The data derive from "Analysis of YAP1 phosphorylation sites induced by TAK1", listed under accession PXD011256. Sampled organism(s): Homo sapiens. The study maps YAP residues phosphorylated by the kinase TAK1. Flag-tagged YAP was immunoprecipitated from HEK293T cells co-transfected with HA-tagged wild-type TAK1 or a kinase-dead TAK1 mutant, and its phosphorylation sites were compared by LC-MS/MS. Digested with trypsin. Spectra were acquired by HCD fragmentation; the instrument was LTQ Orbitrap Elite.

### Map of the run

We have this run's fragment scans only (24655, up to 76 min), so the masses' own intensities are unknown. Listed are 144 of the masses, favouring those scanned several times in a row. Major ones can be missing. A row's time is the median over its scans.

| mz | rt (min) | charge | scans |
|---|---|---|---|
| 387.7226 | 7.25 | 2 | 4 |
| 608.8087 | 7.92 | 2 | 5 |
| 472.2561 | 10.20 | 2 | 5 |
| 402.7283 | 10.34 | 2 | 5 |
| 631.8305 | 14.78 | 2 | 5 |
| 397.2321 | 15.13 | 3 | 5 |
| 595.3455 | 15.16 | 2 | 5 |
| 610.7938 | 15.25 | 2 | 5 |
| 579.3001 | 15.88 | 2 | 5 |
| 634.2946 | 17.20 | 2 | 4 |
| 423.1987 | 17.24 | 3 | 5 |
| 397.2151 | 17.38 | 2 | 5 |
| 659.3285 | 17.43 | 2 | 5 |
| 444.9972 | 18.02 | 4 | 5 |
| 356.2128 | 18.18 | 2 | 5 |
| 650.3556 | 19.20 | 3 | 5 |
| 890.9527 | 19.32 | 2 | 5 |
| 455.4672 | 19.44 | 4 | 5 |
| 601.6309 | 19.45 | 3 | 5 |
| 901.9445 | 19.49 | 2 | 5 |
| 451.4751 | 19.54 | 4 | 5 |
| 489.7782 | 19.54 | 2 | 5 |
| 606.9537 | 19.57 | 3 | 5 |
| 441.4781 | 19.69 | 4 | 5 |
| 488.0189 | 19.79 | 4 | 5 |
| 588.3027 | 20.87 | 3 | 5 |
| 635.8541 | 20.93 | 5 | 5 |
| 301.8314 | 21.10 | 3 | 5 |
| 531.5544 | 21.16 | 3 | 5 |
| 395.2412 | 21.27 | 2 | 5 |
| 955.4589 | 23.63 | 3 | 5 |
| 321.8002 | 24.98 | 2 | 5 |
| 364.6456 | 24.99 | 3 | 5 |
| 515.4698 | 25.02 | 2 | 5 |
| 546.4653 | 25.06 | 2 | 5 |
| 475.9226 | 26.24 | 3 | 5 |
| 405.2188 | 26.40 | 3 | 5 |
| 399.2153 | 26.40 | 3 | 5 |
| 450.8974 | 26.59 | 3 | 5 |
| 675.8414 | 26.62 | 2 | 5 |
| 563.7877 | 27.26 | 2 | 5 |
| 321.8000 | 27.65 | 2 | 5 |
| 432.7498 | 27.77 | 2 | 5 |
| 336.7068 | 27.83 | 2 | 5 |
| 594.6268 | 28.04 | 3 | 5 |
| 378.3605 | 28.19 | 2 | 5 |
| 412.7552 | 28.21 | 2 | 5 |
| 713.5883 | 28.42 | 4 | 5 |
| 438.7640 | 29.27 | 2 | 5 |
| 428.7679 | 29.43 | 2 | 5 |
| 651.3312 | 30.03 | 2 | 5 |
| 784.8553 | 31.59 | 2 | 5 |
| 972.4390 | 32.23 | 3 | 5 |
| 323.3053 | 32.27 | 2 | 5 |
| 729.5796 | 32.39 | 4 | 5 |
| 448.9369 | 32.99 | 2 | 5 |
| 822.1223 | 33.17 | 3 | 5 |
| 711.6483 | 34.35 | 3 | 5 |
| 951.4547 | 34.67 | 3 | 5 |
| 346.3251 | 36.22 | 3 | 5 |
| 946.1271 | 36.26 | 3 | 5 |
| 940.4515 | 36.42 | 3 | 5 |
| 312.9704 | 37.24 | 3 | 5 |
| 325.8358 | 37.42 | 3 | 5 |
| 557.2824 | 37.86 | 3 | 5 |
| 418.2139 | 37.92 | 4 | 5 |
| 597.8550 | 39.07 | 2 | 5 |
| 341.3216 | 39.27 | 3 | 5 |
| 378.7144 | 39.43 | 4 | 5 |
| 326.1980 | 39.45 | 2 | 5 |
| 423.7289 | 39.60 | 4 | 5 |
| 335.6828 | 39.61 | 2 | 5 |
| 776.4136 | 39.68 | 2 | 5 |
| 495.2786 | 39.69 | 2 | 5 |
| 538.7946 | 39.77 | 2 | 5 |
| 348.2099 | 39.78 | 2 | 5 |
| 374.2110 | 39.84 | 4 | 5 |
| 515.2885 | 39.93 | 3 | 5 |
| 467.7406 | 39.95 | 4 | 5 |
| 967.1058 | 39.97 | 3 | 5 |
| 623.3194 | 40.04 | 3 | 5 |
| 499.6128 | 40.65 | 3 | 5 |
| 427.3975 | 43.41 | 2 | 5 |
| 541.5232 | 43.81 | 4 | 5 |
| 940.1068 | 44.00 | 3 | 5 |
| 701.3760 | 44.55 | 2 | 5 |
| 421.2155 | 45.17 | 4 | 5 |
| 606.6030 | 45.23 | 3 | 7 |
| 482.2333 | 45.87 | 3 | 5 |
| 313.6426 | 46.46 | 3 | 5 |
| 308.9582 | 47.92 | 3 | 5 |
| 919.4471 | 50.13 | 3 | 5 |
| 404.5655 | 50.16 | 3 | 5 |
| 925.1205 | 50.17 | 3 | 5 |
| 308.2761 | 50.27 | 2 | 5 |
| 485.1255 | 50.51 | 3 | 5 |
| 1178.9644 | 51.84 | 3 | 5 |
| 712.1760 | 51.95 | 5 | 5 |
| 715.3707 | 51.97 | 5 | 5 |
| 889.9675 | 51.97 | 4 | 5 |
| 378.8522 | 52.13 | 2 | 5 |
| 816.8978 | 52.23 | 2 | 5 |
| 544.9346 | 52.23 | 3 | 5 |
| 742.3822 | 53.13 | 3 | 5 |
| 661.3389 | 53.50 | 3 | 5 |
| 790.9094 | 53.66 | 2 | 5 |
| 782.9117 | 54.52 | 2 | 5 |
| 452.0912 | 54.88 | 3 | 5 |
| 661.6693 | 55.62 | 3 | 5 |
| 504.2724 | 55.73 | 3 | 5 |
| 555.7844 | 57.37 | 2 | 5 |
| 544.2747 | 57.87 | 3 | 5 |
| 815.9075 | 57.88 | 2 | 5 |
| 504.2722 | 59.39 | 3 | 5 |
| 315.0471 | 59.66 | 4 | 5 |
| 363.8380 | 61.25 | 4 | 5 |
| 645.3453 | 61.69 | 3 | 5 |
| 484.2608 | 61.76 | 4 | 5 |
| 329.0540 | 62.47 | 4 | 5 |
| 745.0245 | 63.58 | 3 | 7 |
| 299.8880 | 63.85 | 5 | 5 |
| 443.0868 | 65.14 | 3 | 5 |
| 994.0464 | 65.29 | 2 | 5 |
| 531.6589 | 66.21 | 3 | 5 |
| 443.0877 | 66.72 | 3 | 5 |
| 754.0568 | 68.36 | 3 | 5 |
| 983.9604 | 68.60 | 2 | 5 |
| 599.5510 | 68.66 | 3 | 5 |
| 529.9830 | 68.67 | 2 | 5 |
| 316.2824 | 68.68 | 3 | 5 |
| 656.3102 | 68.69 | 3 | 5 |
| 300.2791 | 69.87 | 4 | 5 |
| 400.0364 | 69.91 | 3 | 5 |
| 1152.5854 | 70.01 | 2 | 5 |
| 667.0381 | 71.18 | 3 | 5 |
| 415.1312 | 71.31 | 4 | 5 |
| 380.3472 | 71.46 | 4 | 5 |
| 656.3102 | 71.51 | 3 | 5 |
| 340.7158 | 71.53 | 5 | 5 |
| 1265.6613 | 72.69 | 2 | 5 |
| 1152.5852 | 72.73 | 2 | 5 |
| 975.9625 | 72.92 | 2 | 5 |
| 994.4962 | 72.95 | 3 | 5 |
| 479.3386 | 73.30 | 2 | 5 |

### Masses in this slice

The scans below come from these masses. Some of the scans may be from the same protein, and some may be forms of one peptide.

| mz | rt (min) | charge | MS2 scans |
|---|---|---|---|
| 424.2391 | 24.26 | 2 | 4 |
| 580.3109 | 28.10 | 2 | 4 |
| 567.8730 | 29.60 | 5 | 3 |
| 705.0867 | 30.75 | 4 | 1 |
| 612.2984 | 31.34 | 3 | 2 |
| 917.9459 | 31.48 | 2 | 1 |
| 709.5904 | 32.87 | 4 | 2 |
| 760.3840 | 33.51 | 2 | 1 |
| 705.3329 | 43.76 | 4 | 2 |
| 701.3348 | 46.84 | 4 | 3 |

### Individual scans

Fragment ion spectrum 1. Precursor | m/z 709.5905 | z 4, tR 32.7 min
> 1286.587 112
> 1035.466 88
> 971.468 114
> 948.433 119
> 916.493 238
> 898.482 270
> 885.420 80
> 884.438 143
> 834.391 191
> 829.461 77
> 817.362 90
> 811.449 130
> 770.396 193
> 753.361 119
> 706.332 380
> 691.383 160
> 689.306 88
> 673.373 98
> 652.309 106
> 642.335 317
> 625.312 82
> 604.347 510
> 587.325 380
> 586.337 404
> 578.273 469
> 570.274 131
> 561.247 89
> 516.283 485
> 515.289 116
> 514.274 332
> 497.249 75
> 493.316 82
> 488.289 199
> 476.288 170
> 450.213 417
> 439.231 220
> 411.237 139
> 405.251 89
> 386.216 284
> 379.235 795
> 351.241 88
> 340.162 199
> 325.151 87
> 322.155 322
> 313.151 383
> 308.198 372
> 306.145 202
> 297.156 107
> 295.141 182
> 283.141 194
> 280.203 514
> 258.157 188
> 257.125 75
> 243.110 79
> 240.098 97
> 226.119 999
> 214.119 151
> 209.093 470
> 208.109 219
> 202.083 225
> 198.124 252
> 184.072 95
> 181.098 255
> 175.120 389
Plausible peptides: {"QPPPLAPQSPQGGVMGGSNSNQQQQM(+15.99)R": "strong, 90%"}
From: Transcriptional coactivator YAP1 (YAP1, P46937)
What each peak is:
175.120 y1
184.072 int SN-H2O
198.124 a2
202.083 int SN
208.109 b2-H2O
209.093 b2-NH3
214.119 int GGV
226.119 b2
243.110 int NQ
257.125 int QQ
258.157 y2-CH4SO
283.141 int PQG
295.141 int PQS-H2O
297.156 int APQ
306.145 b3-NH3
308.198 int PPL
313.151 int PQS
322.155 y2
340.162 int PQGG
379.235 int PPLA
386.216 y3-CH4SO
405.251 int PPPL
439.231 int PQGGV
450.213 y3
476.288 int PPPLA
514.274 y4-CH4SO
516.283 b5-NH3
561.247 y4-NH3
570.274 int PQGGVM
578.273 y4
586.337 b6-H2O
587.325 b6-NH3
604.347 b6
642.335 y5-CH4SO
689.306 y5-NH3
706.332 y5
770.396 y6-CH4SO
811.449 b8-H2O
817.362 y6-NH3
829.461 b8
834.391 y6
884.438 y7-CH4SO
898.482 b9-H2O
916.493 b9
948.433 y7
971.468 y8-CH4SO
1035.466 y8
1286.587 y12-CH4SO

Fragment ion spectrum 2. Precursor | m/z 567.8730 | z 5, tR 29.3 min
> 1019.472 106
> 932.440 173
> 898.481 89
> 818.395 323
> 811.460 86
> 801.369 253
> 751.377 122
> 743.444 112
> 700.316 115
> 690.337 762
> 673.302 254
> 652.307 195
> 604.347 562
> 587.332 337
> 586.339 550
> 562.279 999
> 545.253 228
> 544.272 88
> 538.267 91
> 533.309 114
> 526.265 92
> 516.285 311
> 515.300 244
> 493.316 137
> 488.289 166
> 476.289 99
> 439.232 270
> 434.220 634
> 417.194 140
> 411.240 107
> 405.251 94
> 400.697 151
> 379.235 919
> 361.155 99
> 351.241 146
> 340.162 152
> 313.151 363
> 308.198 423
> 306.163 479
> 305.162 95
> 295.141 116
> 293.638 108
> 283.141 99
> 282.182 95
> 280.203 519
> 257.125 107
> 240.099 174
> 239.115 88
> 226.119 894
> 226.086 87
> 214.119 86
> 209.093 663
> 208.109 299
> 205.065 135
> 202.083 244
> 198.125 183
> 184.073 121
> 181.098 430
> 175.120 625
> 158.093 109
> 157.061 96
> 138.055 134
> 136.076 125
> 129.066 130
The same neutral mass as scan 1, in a different charge state, but 3 min earlier. A modification may sit on another residue here, which would move the fragments between the two sites. Shared peaks include scan 1's b2, b6 and y1.
Plausible peptides: {"QPPPLAPQSPQGGVM(+15.99)GGSNSNQQQQMR": "strong, 90%"}
From: Transcriptional coactivator YAP1 (YAP1, P46937)
What each peak is:
158.093 y1-NH3
175.120 y1
184.073 int SN-H2O
198.125 a2
202.083 int SN
205.065 int M(+15.99)G
208.109 b2-H2O
209.093 b2-NH3
214.119 int GGV
226.119 b2
257.125 int QQ
282.182 int PLA
283.141 int PQG
295.141 int PQS-H2O
305.162 b3-H2O
306.163 y2
308.198 int PPL
313.151 int PQS
340.162 int PQGG
361.155 int GGVM(+15.99)
379.235 int PPLA
405.251 int PPPL
417.194 y3-NH3
434.220 y3
439.232 int PQGGV
476.289 int PPPLA
515.300 b5-H2O
516.285 b5-NH3
533.309 b5
538.267 int PQSPQ
544.272 y4-H2O
545.253 y4-NH3
562.279 y4
586.339 b6-H2O
604.347 b6
690.337 y5
801.369 y6-NH3
818.395 y6
898.481 b9-H2O
932.440 y7
1019.472 y8

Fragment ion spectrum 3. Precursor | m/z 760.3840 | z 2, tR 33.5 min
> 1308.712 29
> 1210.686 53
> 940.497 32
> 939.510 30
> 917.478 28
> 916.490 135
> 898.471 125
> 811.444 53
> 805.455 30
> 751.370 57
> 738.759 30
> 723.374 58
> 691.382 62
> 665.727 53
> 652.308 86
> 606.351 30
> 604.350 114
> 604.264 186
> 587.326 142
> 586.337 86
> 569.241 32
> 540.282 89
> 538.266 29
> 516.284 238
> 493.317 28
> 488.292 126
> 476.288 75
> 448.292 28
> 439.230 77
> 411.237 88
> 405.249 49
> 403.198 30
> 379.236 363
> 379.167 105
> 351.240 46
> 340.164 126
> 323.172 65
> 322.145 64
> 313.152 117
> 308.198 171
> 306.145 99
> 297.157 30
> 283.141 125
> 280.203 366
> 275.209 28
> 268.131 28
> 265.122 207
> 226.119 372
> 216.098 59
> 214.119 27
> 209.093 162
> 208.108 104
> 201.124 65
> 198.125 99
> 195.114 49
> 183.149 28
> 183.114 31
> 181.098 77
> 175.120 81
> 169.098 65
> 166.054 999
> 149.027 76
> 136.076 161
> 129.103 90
Against scan 1, the neutral mass is about 1315.58 Da lighter. Shared peaks include scan 1's b2, b6 and b9.
Plausible peptides: {"QPPPLAPQSPQGGVM(+15.99)": "very strong, 99%"}
From: Transcriptional coactivator YAP1 (YAP1, P46937)
What each peak is:
166.054 y1
169.098 int AP
195.114 int PP
198.125 a2
201.124 y2-CH4SO
208.108 b2-H2O
209.093 b2-NH3
214.119 int GGV
216.098 int QS
226.119 b2
265.122 y2
283.141 int PQG
297.157 int APQ
306.145 b3-NH3
308.198 int PPL
313.152 int PQS
322.145 y3
323.172 b3
340.164 int PQGG
379.167 y4
379.236 int PPLA
403.198 b4-NH3
405.249 int PPPL
439.230 int PQGGV
476.288 int PPPLA
516.284 b5-NH3
538.266 int PQSPQ
540.282 y6-CH4SO
586.337 b6-H2O
587.326 b6-NH3
604.350 b6
811.444 b8-H2O
916.490 b9

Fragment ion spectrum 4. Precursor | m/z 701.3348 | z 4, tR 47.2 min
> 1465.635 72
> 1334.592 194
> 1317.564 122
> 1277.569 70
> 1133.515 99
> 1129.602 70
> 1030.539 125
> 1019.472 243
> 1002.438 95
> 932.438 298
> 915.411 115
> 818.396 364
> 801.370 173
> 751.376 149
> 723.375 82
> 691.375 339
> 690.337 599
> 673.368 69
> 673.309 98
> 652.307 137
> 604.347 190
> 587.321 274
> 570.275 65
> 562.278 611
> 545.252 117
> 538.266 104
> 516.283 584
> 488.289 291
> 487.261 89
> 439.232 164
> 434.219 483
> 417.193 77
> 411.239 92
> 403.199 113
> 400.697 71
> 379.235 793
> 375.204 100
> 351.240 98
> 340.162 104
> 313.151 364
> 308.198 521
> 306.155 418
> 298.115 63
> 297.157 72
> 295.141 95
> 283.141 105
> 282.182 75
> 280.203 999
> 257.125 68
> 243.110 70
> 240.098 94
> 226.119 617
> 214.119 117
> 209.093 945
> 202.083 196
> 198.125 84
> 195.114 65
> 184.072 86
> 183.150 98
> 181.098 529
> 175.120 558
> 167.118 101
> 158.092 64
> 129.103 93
Relative to scan 2, the neutral mass is about 33.02 Da lighter. The peaks in common include that scan's y1, y3, y4, y5, y6, y7 and y8.
Plausible peptides: {"(-17.03)-QPPPLAPQSPQGGVMGGSNSNQQQQMR": "very strong, 99%"}
From: Transcriptional coactivator YAP1 (YAP1, P46937)
What each peak is:
158.092 y1-NH3
167.118 int PP-CO
175.120 y1
181.098 a2
184.072 int SN-H2O
195.114 int PP
198.125 int PQ-CO
202.083 int SN
209.093 b2
214.119 int GGV
226.119 int PQ
243.110 int NQ
257.125 int QQ
282.182 int PLA
283.141 int PQG
295.141 int PQS-H2O
297.157 int APQ
308.198 int PPL
313.151 int PQS
340.162 int PQGG
375.204 a4
379.235 int PPLA
403.199 b4
417.193 y3-NH3
434.219 y3
439.232 int PQGGV
488.289 a5
516.283 b5
538.266 int PQSPQ
545.252 y4-NH3
562.278 y4
570.275 int PQGGVM
587.321 b6
604.347 int PPLAPQ
673.309 y5-NH3
690.337 y5
801.370 y6-NH3
818.396 y6
915.411 y7-NH3
932.438 y7
1002.438 y8-NH3
1019.472 y8
1133.515 y9
1277.569 y11
1317.564 y12-NH3
1334.592 y12
1465.635 y13

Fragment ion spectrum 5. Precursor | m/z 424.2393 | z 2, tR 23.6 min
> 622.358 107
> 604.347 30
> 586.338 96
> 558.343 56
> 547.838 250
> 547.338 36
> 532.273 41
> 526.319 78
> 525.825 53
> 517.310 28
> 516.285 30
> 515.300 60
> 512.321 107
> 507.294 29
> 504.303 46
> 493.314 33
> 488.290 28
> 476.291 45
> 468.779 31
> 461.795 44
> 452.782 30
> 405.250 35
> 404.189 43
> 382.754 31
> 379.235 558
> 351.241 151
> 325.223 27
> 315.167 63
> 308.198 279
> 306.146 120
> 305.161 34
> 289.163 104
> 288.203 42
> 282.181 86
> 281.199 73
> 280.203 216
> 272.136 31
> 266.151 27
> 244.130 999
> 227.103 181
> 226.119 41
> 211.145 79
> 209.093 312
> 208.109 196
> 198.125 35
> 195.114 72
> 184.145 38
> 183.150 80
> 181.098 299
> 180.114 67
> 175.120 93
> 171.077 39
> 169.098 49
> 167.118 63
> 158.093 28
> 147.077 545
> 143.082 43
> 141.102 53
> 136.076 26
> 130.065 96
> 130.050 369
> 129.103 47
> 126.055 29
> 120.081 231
Plausible peptides: {"QPPPLAPQ": "strong, 95%"}
From: Transcriptional coactivator YAP1 (YAP1, P46937)
What each peak is:
130.050 y1-NH3
141.102 int AP-CO
147.077 y1
167.118 int PP-CO
169.098 int AP
183.150 int PL-CO
195.114 int PP
198.125 a2
208.109 b2-H2O
209.093 b2-NH3
211.145 int PL
226.119 b2
227.103 y2-NH3
244.130 y2
282.181 int PLA
305.161 b3-H2O
306.146 b3-NH3
308.198 int PPL
315.167 y3
379.235 int PPLA
405.250 int PPPL
476.291 int PPPLA
515.300 b5-H2O
516.285 b5-NH3
586.338 b6-H2O
604.347 b6
622.358 y6

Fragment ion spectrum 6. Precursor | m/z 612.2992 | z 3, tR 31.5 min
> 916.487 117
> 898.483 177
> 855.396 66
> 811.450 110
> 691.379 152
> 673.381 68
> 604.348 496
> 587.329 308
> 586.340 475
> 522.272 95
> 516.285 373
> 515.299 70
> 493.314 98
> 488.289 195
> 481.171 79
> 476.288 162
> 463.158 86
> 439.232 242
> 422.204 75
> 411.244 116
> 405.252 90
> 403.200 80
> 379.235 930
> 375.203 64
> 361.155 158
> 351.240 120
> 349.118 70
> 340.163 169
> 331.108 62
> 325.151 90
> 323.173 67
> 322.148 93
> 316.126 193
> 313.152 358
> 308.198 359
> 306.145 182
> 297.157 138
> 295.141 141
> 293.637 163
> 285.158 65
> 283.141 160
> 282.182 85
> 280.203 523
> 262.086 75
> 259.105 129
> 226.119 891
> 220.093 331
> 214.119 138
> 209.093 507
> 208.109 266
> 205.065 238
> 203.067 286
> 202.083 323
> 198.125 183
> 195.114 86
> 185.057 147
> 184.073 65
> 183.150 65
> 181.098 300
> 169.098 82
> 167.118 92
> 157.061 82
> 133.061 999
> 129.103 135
Against scan 3, the neutral mass is about 315.12 Da heavier. Shared peaks include that scan's b2, b3, b6 and b9. Shifted by that mass: scan 3's y1 to 481.171 (y5 here).
Plausible peptides: {"QPPPLAPQSPQGGVM(+15.99)GGSN": "strong, 90%"}
From: Transcriptional coactivator YAP1 (YAP1, P46937)
What each peak is:
133.061 y1
167.118 int PP-CO
169.098 int AP
195.114 int PP
198.125 a2
202.083 y2-H2O
203.067 y2-NH3
205.065 int M(+15.99)G
208.109 b2-H2O
209.093 b2-NH3
214.119 int GGV
220.093 y2
226.119 b2
259.105 y3-H2O
262.086 int M(+15.99)GG
282.182 int PLA
283.141 int PQG
295.141 int PQS-H2O
297.157 int APQ
306.145 b3-NH3
308.198 int PPL
313.152 int PQS
316.126 y4-H2O
323.173 b3
340.163 int PQGG
349.118 int M(+15.99)GGS
361.155 int GGVM(+15.99)
379.235 int PPLA
403.200 b4-NH3
405.252 int PPPL
439.232 int PQGGV
463.158 y5-H2O
476.288 int PPPLA
481.171 y5
515.299 b5-H2O
516.285 b5-NH3
586.340 b6-H2O
604.348 b6
811.450 b8-H2O
855.396 y10-CH4SO
898.483 b9-H2O
916.487 b9

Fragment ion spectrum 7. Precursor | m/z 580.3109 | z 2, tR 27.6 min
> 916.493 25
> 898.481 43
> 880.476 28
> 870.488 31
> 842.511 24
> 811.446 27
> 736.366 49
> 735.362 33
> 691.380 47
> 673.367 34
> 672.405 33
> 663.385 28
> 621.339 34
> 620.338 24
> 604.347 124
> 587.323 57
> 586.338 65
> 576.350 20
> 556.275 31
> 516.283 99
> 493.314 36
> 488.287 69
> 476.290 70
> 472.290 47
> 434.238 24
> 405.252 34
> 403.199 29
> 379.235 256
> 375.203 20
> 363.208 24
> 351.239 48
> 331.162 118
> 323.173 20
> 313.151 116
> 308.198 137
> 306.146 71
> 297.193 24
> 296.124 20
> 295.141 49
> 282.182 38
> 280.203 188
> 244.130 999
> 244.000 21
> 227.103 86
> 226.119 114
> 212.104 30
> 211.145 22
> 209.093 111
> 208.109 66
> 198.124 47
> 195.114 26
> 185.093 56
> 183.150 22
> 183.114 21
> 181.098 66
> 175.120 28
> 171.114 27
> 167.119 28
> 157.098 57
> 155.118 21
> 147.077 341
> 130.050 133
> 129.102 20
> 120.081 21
Compared with scan 5, the neutral mass is about 312.14 Da heavier. The peaks in common include that scan's b2, b6, y1 and y2.
Plausible peptides: {"QPPPLAPQSPQ": "very strong, 99%"}
From: Transcriptional coactivator YAP1 (YAP1, P46937)
What each peak is:
130.050 y1-NH3
147.077 y1
157.098 int SP-CO
167.119 int PP-CO
183.150 int PL-CO
185.093 int SP
195.114 int PP
198.124 a2
208.109 b2-H2O
209.093 b2-NH3
211.145 int PL
226.119 b2
227.103 y2-NH3
244.130 y2
282.182 int PLA
306.146 b3-NH3
308.198 int PPL
313.151 y3-H2O
323.173 b3
331.162 y3
379.235 int PPLA
403.199 b4-NH3
405.252 int PPPL
476.290 int PPPLA
516.283 b5-NH3
556.275 y5
576.350 a6
586.338 b6-H2O
587.323 b6-NH3
604.347 b6
811.446 b8-H2O
898.481 b9-H2O
916.493 b9

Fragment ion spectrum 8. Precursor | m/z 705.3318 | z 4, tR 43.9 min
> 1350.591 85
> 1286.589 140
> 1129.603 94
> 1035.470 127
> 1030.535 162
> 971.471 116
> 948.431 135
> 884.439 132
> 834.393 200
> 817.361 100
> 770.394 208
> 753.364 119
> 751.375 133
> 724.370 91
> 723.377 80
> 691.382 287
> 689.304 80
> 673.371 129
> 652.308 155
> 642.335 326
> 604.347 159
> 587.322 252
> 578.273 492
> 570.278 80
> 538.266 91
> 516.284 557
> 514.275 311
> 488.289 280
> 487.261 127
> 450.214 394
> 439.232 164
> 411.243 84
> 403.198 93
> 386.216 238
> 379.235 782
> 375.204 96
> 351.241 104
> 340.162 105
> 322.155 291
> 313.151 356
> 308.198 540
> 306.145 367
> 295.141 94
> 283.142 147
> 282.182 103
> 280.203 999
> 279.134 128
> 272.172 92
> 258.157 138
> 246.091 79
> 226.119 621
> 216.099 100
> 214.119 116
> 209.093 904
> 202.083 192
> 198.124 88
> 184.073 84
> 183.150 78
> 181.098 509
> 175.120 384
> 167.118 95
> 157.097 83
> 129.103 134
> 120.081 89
Compared with scan 4, the neutral mass is about 15.99 Da heavier. The peaks in common include scan 4's b2, b4, b5, b6 and y1. Shifted by that mass: scan 4's y3 to 450.214, y4 to 578.273, y6 to 834.393, y7 to 948.431, y8 to 1035.470.
Plausible peptides: {"(-17.03)-QPPPLAPQSPQGGVMGGSNSNQQQQM(+15.99)R": "very strong, 99%"}
From: Transcriptional coactivator YAP1 (YAP1, P46937)
What each peak is:
175.120 y1
181.098 a2
184.073 int GGS-H2O
202.083 int GGS
209.093 b2
214.119 int GGV
246.091 int MGG
258.157 y2-CH4SO
282.182 int PLA
283.142 int PQG
295.141 int PQS-H2O
306.145 b3
308.198 int PPL
313.151 int PQS
322.155 y2
340.162 int PQGG
375.204 a4
379.235 int PPLA
386.216 y3-CH4SO
403.198 b4
439.232 int PQGGV
450.214 y3
488.289 a5
514.275 y4-CH4SO
516.284 b5
538.266 int PQSPQ
578.273 y4
587.322 b6
604.347 int PPLAPQ
642.335 y5-CH4SO
689.304 y5-NH3
770.394 y6-CH4SO
817.361 y6-NH3
834.393 y6
884.439 y7-CH4SO
948.431 y7
971.471 y8-CH4SO
1035.470 y8
1286.589 y12-CH4SO
1350.591 y12

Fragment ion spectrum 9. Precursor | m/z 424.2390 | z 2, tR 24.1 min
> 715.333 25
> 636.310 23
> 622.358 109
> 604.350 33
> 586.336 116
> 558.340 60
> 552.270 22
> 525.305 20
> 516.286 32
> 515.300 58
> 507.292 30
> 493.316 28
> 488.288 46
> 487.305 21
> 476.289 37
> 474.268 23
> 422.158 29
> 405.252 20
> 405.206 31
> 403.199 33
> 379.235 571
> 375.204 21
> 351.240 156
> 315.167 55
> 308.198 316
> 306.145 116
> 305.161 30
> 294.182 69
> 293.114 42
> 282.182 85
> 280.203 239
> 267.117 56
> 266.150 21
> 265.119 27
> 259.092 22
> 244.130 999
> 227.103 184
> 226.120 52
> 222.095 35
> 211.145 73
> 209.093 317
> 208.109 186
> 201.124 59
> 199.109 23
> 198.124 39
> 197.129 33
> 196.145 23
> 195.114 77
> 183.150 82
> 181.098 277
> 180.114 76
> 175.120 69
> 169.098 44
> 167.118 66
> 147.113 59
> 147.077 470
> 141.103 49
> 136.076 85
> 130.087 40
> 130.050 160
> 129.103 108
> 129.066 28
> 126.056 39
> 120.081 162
The same precursor as scan 5. The peaks in common include scan 5's b2, b6, y1, y2, y3 and y6.
Plausible peptides: {"QPPPLAPQ": "very strong, 99%"}
From: Transcriptional coactivator YAP1 (YAP1, P46937)
What each peak is:
129.066 y1-H2O
130.050 y1-NH3
141.103 int AP-CO
147.077 y1
167.118 int PP-CO
169.098 int AP
183.150 int PL-CO
195.114 int PP
198.124 a2
208.109 b2-H2O
209.093 b2-NH3
211.145 int PL
226.120 b2
227.103 y2-NH3
244.130 y2
282.182 int PLA
305.161 b3-H2O
306.145 b3-NH3
308.198 int PPL
315.167 y3
379.235 int PPLA
403.199 b4-NH3
405.252 int PPPL
476.289 int PPPLA
515.300 b5-H2O
516.286 b5-NH3
525.305 y5
586.336 b6-H2O
604.350 b6
622.358 y6

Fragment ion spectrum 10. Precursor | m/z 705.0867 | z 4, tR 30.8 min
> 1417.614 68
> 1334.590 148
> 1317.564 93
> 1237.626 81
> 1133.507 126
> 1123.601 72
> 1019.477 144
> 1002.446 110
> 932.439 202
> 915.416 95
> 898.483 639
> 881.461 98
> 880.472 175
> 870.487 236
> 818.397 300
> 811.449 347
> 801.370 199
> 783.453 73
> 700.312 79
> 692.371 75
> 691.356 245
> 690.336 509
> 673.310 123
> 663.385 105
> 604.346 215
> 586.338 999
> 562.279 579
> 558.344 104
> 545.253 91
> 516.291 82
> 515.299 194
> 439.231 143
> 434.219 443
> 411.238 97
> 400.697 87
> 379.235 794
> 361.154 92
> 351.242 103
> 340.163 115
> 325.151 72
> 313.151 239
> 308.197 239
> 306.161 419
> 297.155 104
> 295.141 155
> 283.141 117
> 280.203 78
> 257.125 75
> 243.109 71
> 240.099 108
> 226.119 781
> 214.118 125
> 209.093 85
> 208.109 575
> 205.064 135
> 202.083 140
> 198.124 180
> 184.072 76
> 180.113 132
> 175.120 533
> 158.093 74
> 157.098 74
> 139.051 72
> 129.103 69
Against scan 2, this peptide measures about 18.01 Da lighter. Recurring here: that scan's y1, y2, y3, y4, y5, y6, y7 and y8.
Plausible peptides: {"QPPPLAPQS(-18.01)PQGGVM(+15.99)GGSNSNQQQQMR": "strong, 85%", "other": "very weak, 15%"}
From: Transcriptional coactivator YAP1 (YAP1, P46937)
What each peak is:
129.103 int GV-CO
157.098 int GV
158.093 y1-NH3
175.120 y1
184.072 int SN-H2O
198.124 a2
202.083 int SN
205.064 int M(+15.99)G
208.109 b2-H2O
209.093 b2-NH3
214.118 int GGV
226.119 b2
243.109 int NQ
257.125 int QQ
283.141 int PQG
295.141 int PQS(-18.01)
297.155 int APQ
306.161 y2
308.197 int PPL
340.163 int PQGG
361.154 int GGVM(+15.99)
379.235 int PPLA
434.219 y3
439.231 int PQGGV
515.299 b5-H2O
545.253 y4-NH3
562.279 y4
586.338 b6-H2O
604.346 b6
673.310 y5-NH3
690.336 y5
801.370 y6-NH3
811.449 b8-H2O
818.397 y6
870.487 a9
880.472 b9-H2O
881.461 b9-NH3
898.483 b9
915.416 y7-NH3
932.439 y7
1002.446 y8-NH3
1019.477 y8
1123.601 b11
1133.507 y9
1237.626 b13
1317.564 y12-NH3
1334.590 y12

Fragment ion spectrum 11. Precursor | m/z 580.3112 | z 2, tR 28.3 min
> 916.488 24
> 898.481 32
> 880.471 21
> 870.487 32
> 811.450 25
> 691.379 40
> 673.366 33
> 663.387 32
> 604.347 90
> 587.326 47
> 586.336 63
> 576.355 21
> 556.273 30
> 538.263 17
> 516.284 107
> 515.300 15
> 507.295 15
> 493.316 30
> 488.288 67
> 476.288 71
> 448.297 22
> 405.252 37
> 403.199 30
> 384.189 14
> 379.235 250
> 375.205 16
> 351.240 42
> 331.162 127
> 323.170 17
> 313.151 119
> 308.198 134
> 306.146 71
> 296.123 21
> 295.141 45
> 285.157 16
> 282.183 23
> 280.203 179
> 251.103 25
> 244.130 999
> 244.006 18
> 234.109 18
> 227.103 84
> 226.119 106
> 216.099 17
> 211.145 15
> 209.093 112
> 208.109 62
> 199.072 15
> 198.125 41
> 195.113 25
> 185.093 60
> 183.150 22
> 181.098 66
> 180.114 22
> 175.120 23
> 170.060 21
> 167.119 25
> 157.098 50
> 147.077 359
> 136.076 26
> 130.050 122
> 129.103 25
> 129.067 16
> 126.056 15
Same precursor as scan 7. Recurring here: that scan's b2, b3, b6, b9, y1, y2, y3 and y5.
Plausible peptides: {"QPPPLAPQSPQ": "very strong, 99%"}
From: Transcriptional coactivator YAP1 (YAP1, P46937)
What each peak is:
129.067 y1-H2O
130.050 y1-NH3
147.077 y1
157.098 int SP-CO
167.119 int PP-CO
183.150 int PL-CO
185.093 int SP
195.113 int PP
198.125 a2
208.109 b2-H2O
209.093 b2-NH3
211.145 int PL
216.099 int QS
226.119 b2
227.103 y2-NH3
244.130 y2
282.183 int PLA
306.146 b3-NH3
308.198 int PPL
313.151 y3-H2O
323.170 b3
331.162 y3
379.235 int PPLA
384.189 int APQS
403.199 b4-NH3
405.252 int PPPL
476.288 int PPPLA
507.295 int PLAPQ
515.300 b5-H2O
516.284 b5-NH3
538.263 y5-H2O
556.273 y5
576.355 a6
586.336 b6-H2O
587.326 b6-NH3
604.347 b6
811.450 b8-H2O
898.481 b9-H2O
916.488 b9

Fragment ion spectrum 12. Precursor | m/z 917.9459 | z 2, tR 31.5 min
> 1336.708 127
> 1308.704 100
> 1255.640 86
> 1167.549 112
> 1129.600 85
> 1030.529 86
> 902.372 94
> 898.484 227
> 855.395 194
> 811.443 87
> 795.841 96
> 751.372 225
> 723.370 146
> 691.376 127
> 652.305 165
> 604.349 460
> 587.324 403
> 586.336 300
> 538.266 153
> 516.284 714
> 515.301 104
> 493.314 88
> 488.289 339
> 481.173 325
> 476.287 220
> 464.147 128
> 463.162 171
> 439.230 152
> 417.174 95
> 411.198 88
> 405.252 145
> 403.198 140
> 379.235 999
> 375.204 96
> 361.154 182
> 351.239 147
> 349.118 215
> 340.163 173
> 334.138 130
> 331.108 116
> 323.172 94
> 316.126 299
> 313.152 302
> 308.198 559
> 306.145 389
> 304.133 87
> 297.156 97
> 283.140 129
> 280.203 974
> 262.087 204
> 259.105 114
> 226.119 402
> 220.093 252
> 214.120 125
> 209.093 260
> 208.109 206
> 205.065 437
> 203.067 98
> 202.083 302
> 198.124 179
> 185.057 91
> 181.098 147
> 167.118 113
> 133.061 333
The same neutral mass as scan 6, in a different charge state and at about the same time. Shared peaks include that scan's b2, b3, b6, y1, y2 and y5.
Plausible peptides: {"QPPPLAPQSPQGGVM(+15.99)GGSN": "strong, 90%"}
From: Transcriptional coactivator YAP1 (YAP1, P46937)
What each peak is:
133.061 y1
198.124 a2
202.083 y2-H2O
203.067 y2-NH3
205.065 int M(+15.99)G
208.109 b2-H2O
209.093 b2-NH3
214.120 int GGV
220.093 y2
226.119 b2
259.105 y3-H2O
262.087 int M(+15.99)GG
283.140 int PQG
297.156 int APQ
304.133 int GVM(+15.99)
306.145 b3-NH3
308.198 int PPL
313.152 int PQS
316.126 y4-H2O
323.172 b3
334.138 y4
340.163 int PQGG
349.118 int M(+15.99)GGS
361.154 int GGVM(+15.99)
379.235 int PPLA
403.198 b4-NH3
405.252 int PPPL
417.174 y5-CH4SO
439.230 int PQGGV
463.162 y5-H2O
464.147 y5-NH3
476.287 int PPPLA
481.173 y5
515.301 b5-H2O
516.284 b5-NH3
538.266 int PQSPQ
586.336 b6-H2O
587.324 b6-NH3
604.349 b6
811.443 b8-H2O
855.395 y10-CH4SO
898.484 b9-H2O
902.372 y10-NH3
1167.549 y13-CH4SO
1255.640 b13
1336.708 b14-H2O

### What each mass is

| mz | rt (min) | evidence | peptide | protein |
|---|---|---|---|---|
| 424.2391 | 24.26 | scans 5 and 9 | QPPPLAPQ | YAP1 |
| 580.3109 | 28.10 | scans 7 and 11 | QPPPLAPQSPQ | YAP1 |
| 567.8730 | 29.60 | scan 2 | QPPPLAPQSPQGGVM(+15.99)GGSNSNQQQQMR | YAP1 |
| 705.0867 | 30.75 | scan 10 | QPPPLAPQS(-18.01)PQGGVM(+15.99)GGSNSNQQQQMR | YAP1 |
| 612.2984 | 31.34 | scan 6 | QPPPLAPQSPQGGVM(+15.99)GGSN | YAP1 |
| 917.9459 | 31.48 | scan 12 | QPPPLAPQSPQGGVM(+15.99)GGSN | YAP1 |
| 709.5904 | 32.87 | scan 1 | QPPPLAPQSPQGGVMGGSNSNQQQQM(+15.99)R | YAP1 |
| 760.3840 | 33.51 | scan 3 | QPPPLAPQSPQGGVM(+15.99) | YAP1 |
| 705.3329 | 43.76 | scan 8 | (-17.03)-QPPPLAPQSPQGGVMGGSNSNQQQQM(+15.99)R | YAP1 |
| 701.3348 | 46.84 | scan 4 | (-17.03)-QPPPLAPQSPQGGVMGGSNSNQQQQMR | YAP1 |

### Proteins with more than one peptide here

- Scans 1, 2, 3, 4, 5, 6, 7, 8, 9, 10, 11 and 12: 5 peptides of Transcriptional coactivator YAP1 (YAP1, P46937). These scans cover residues 281-307 of its 504 residues.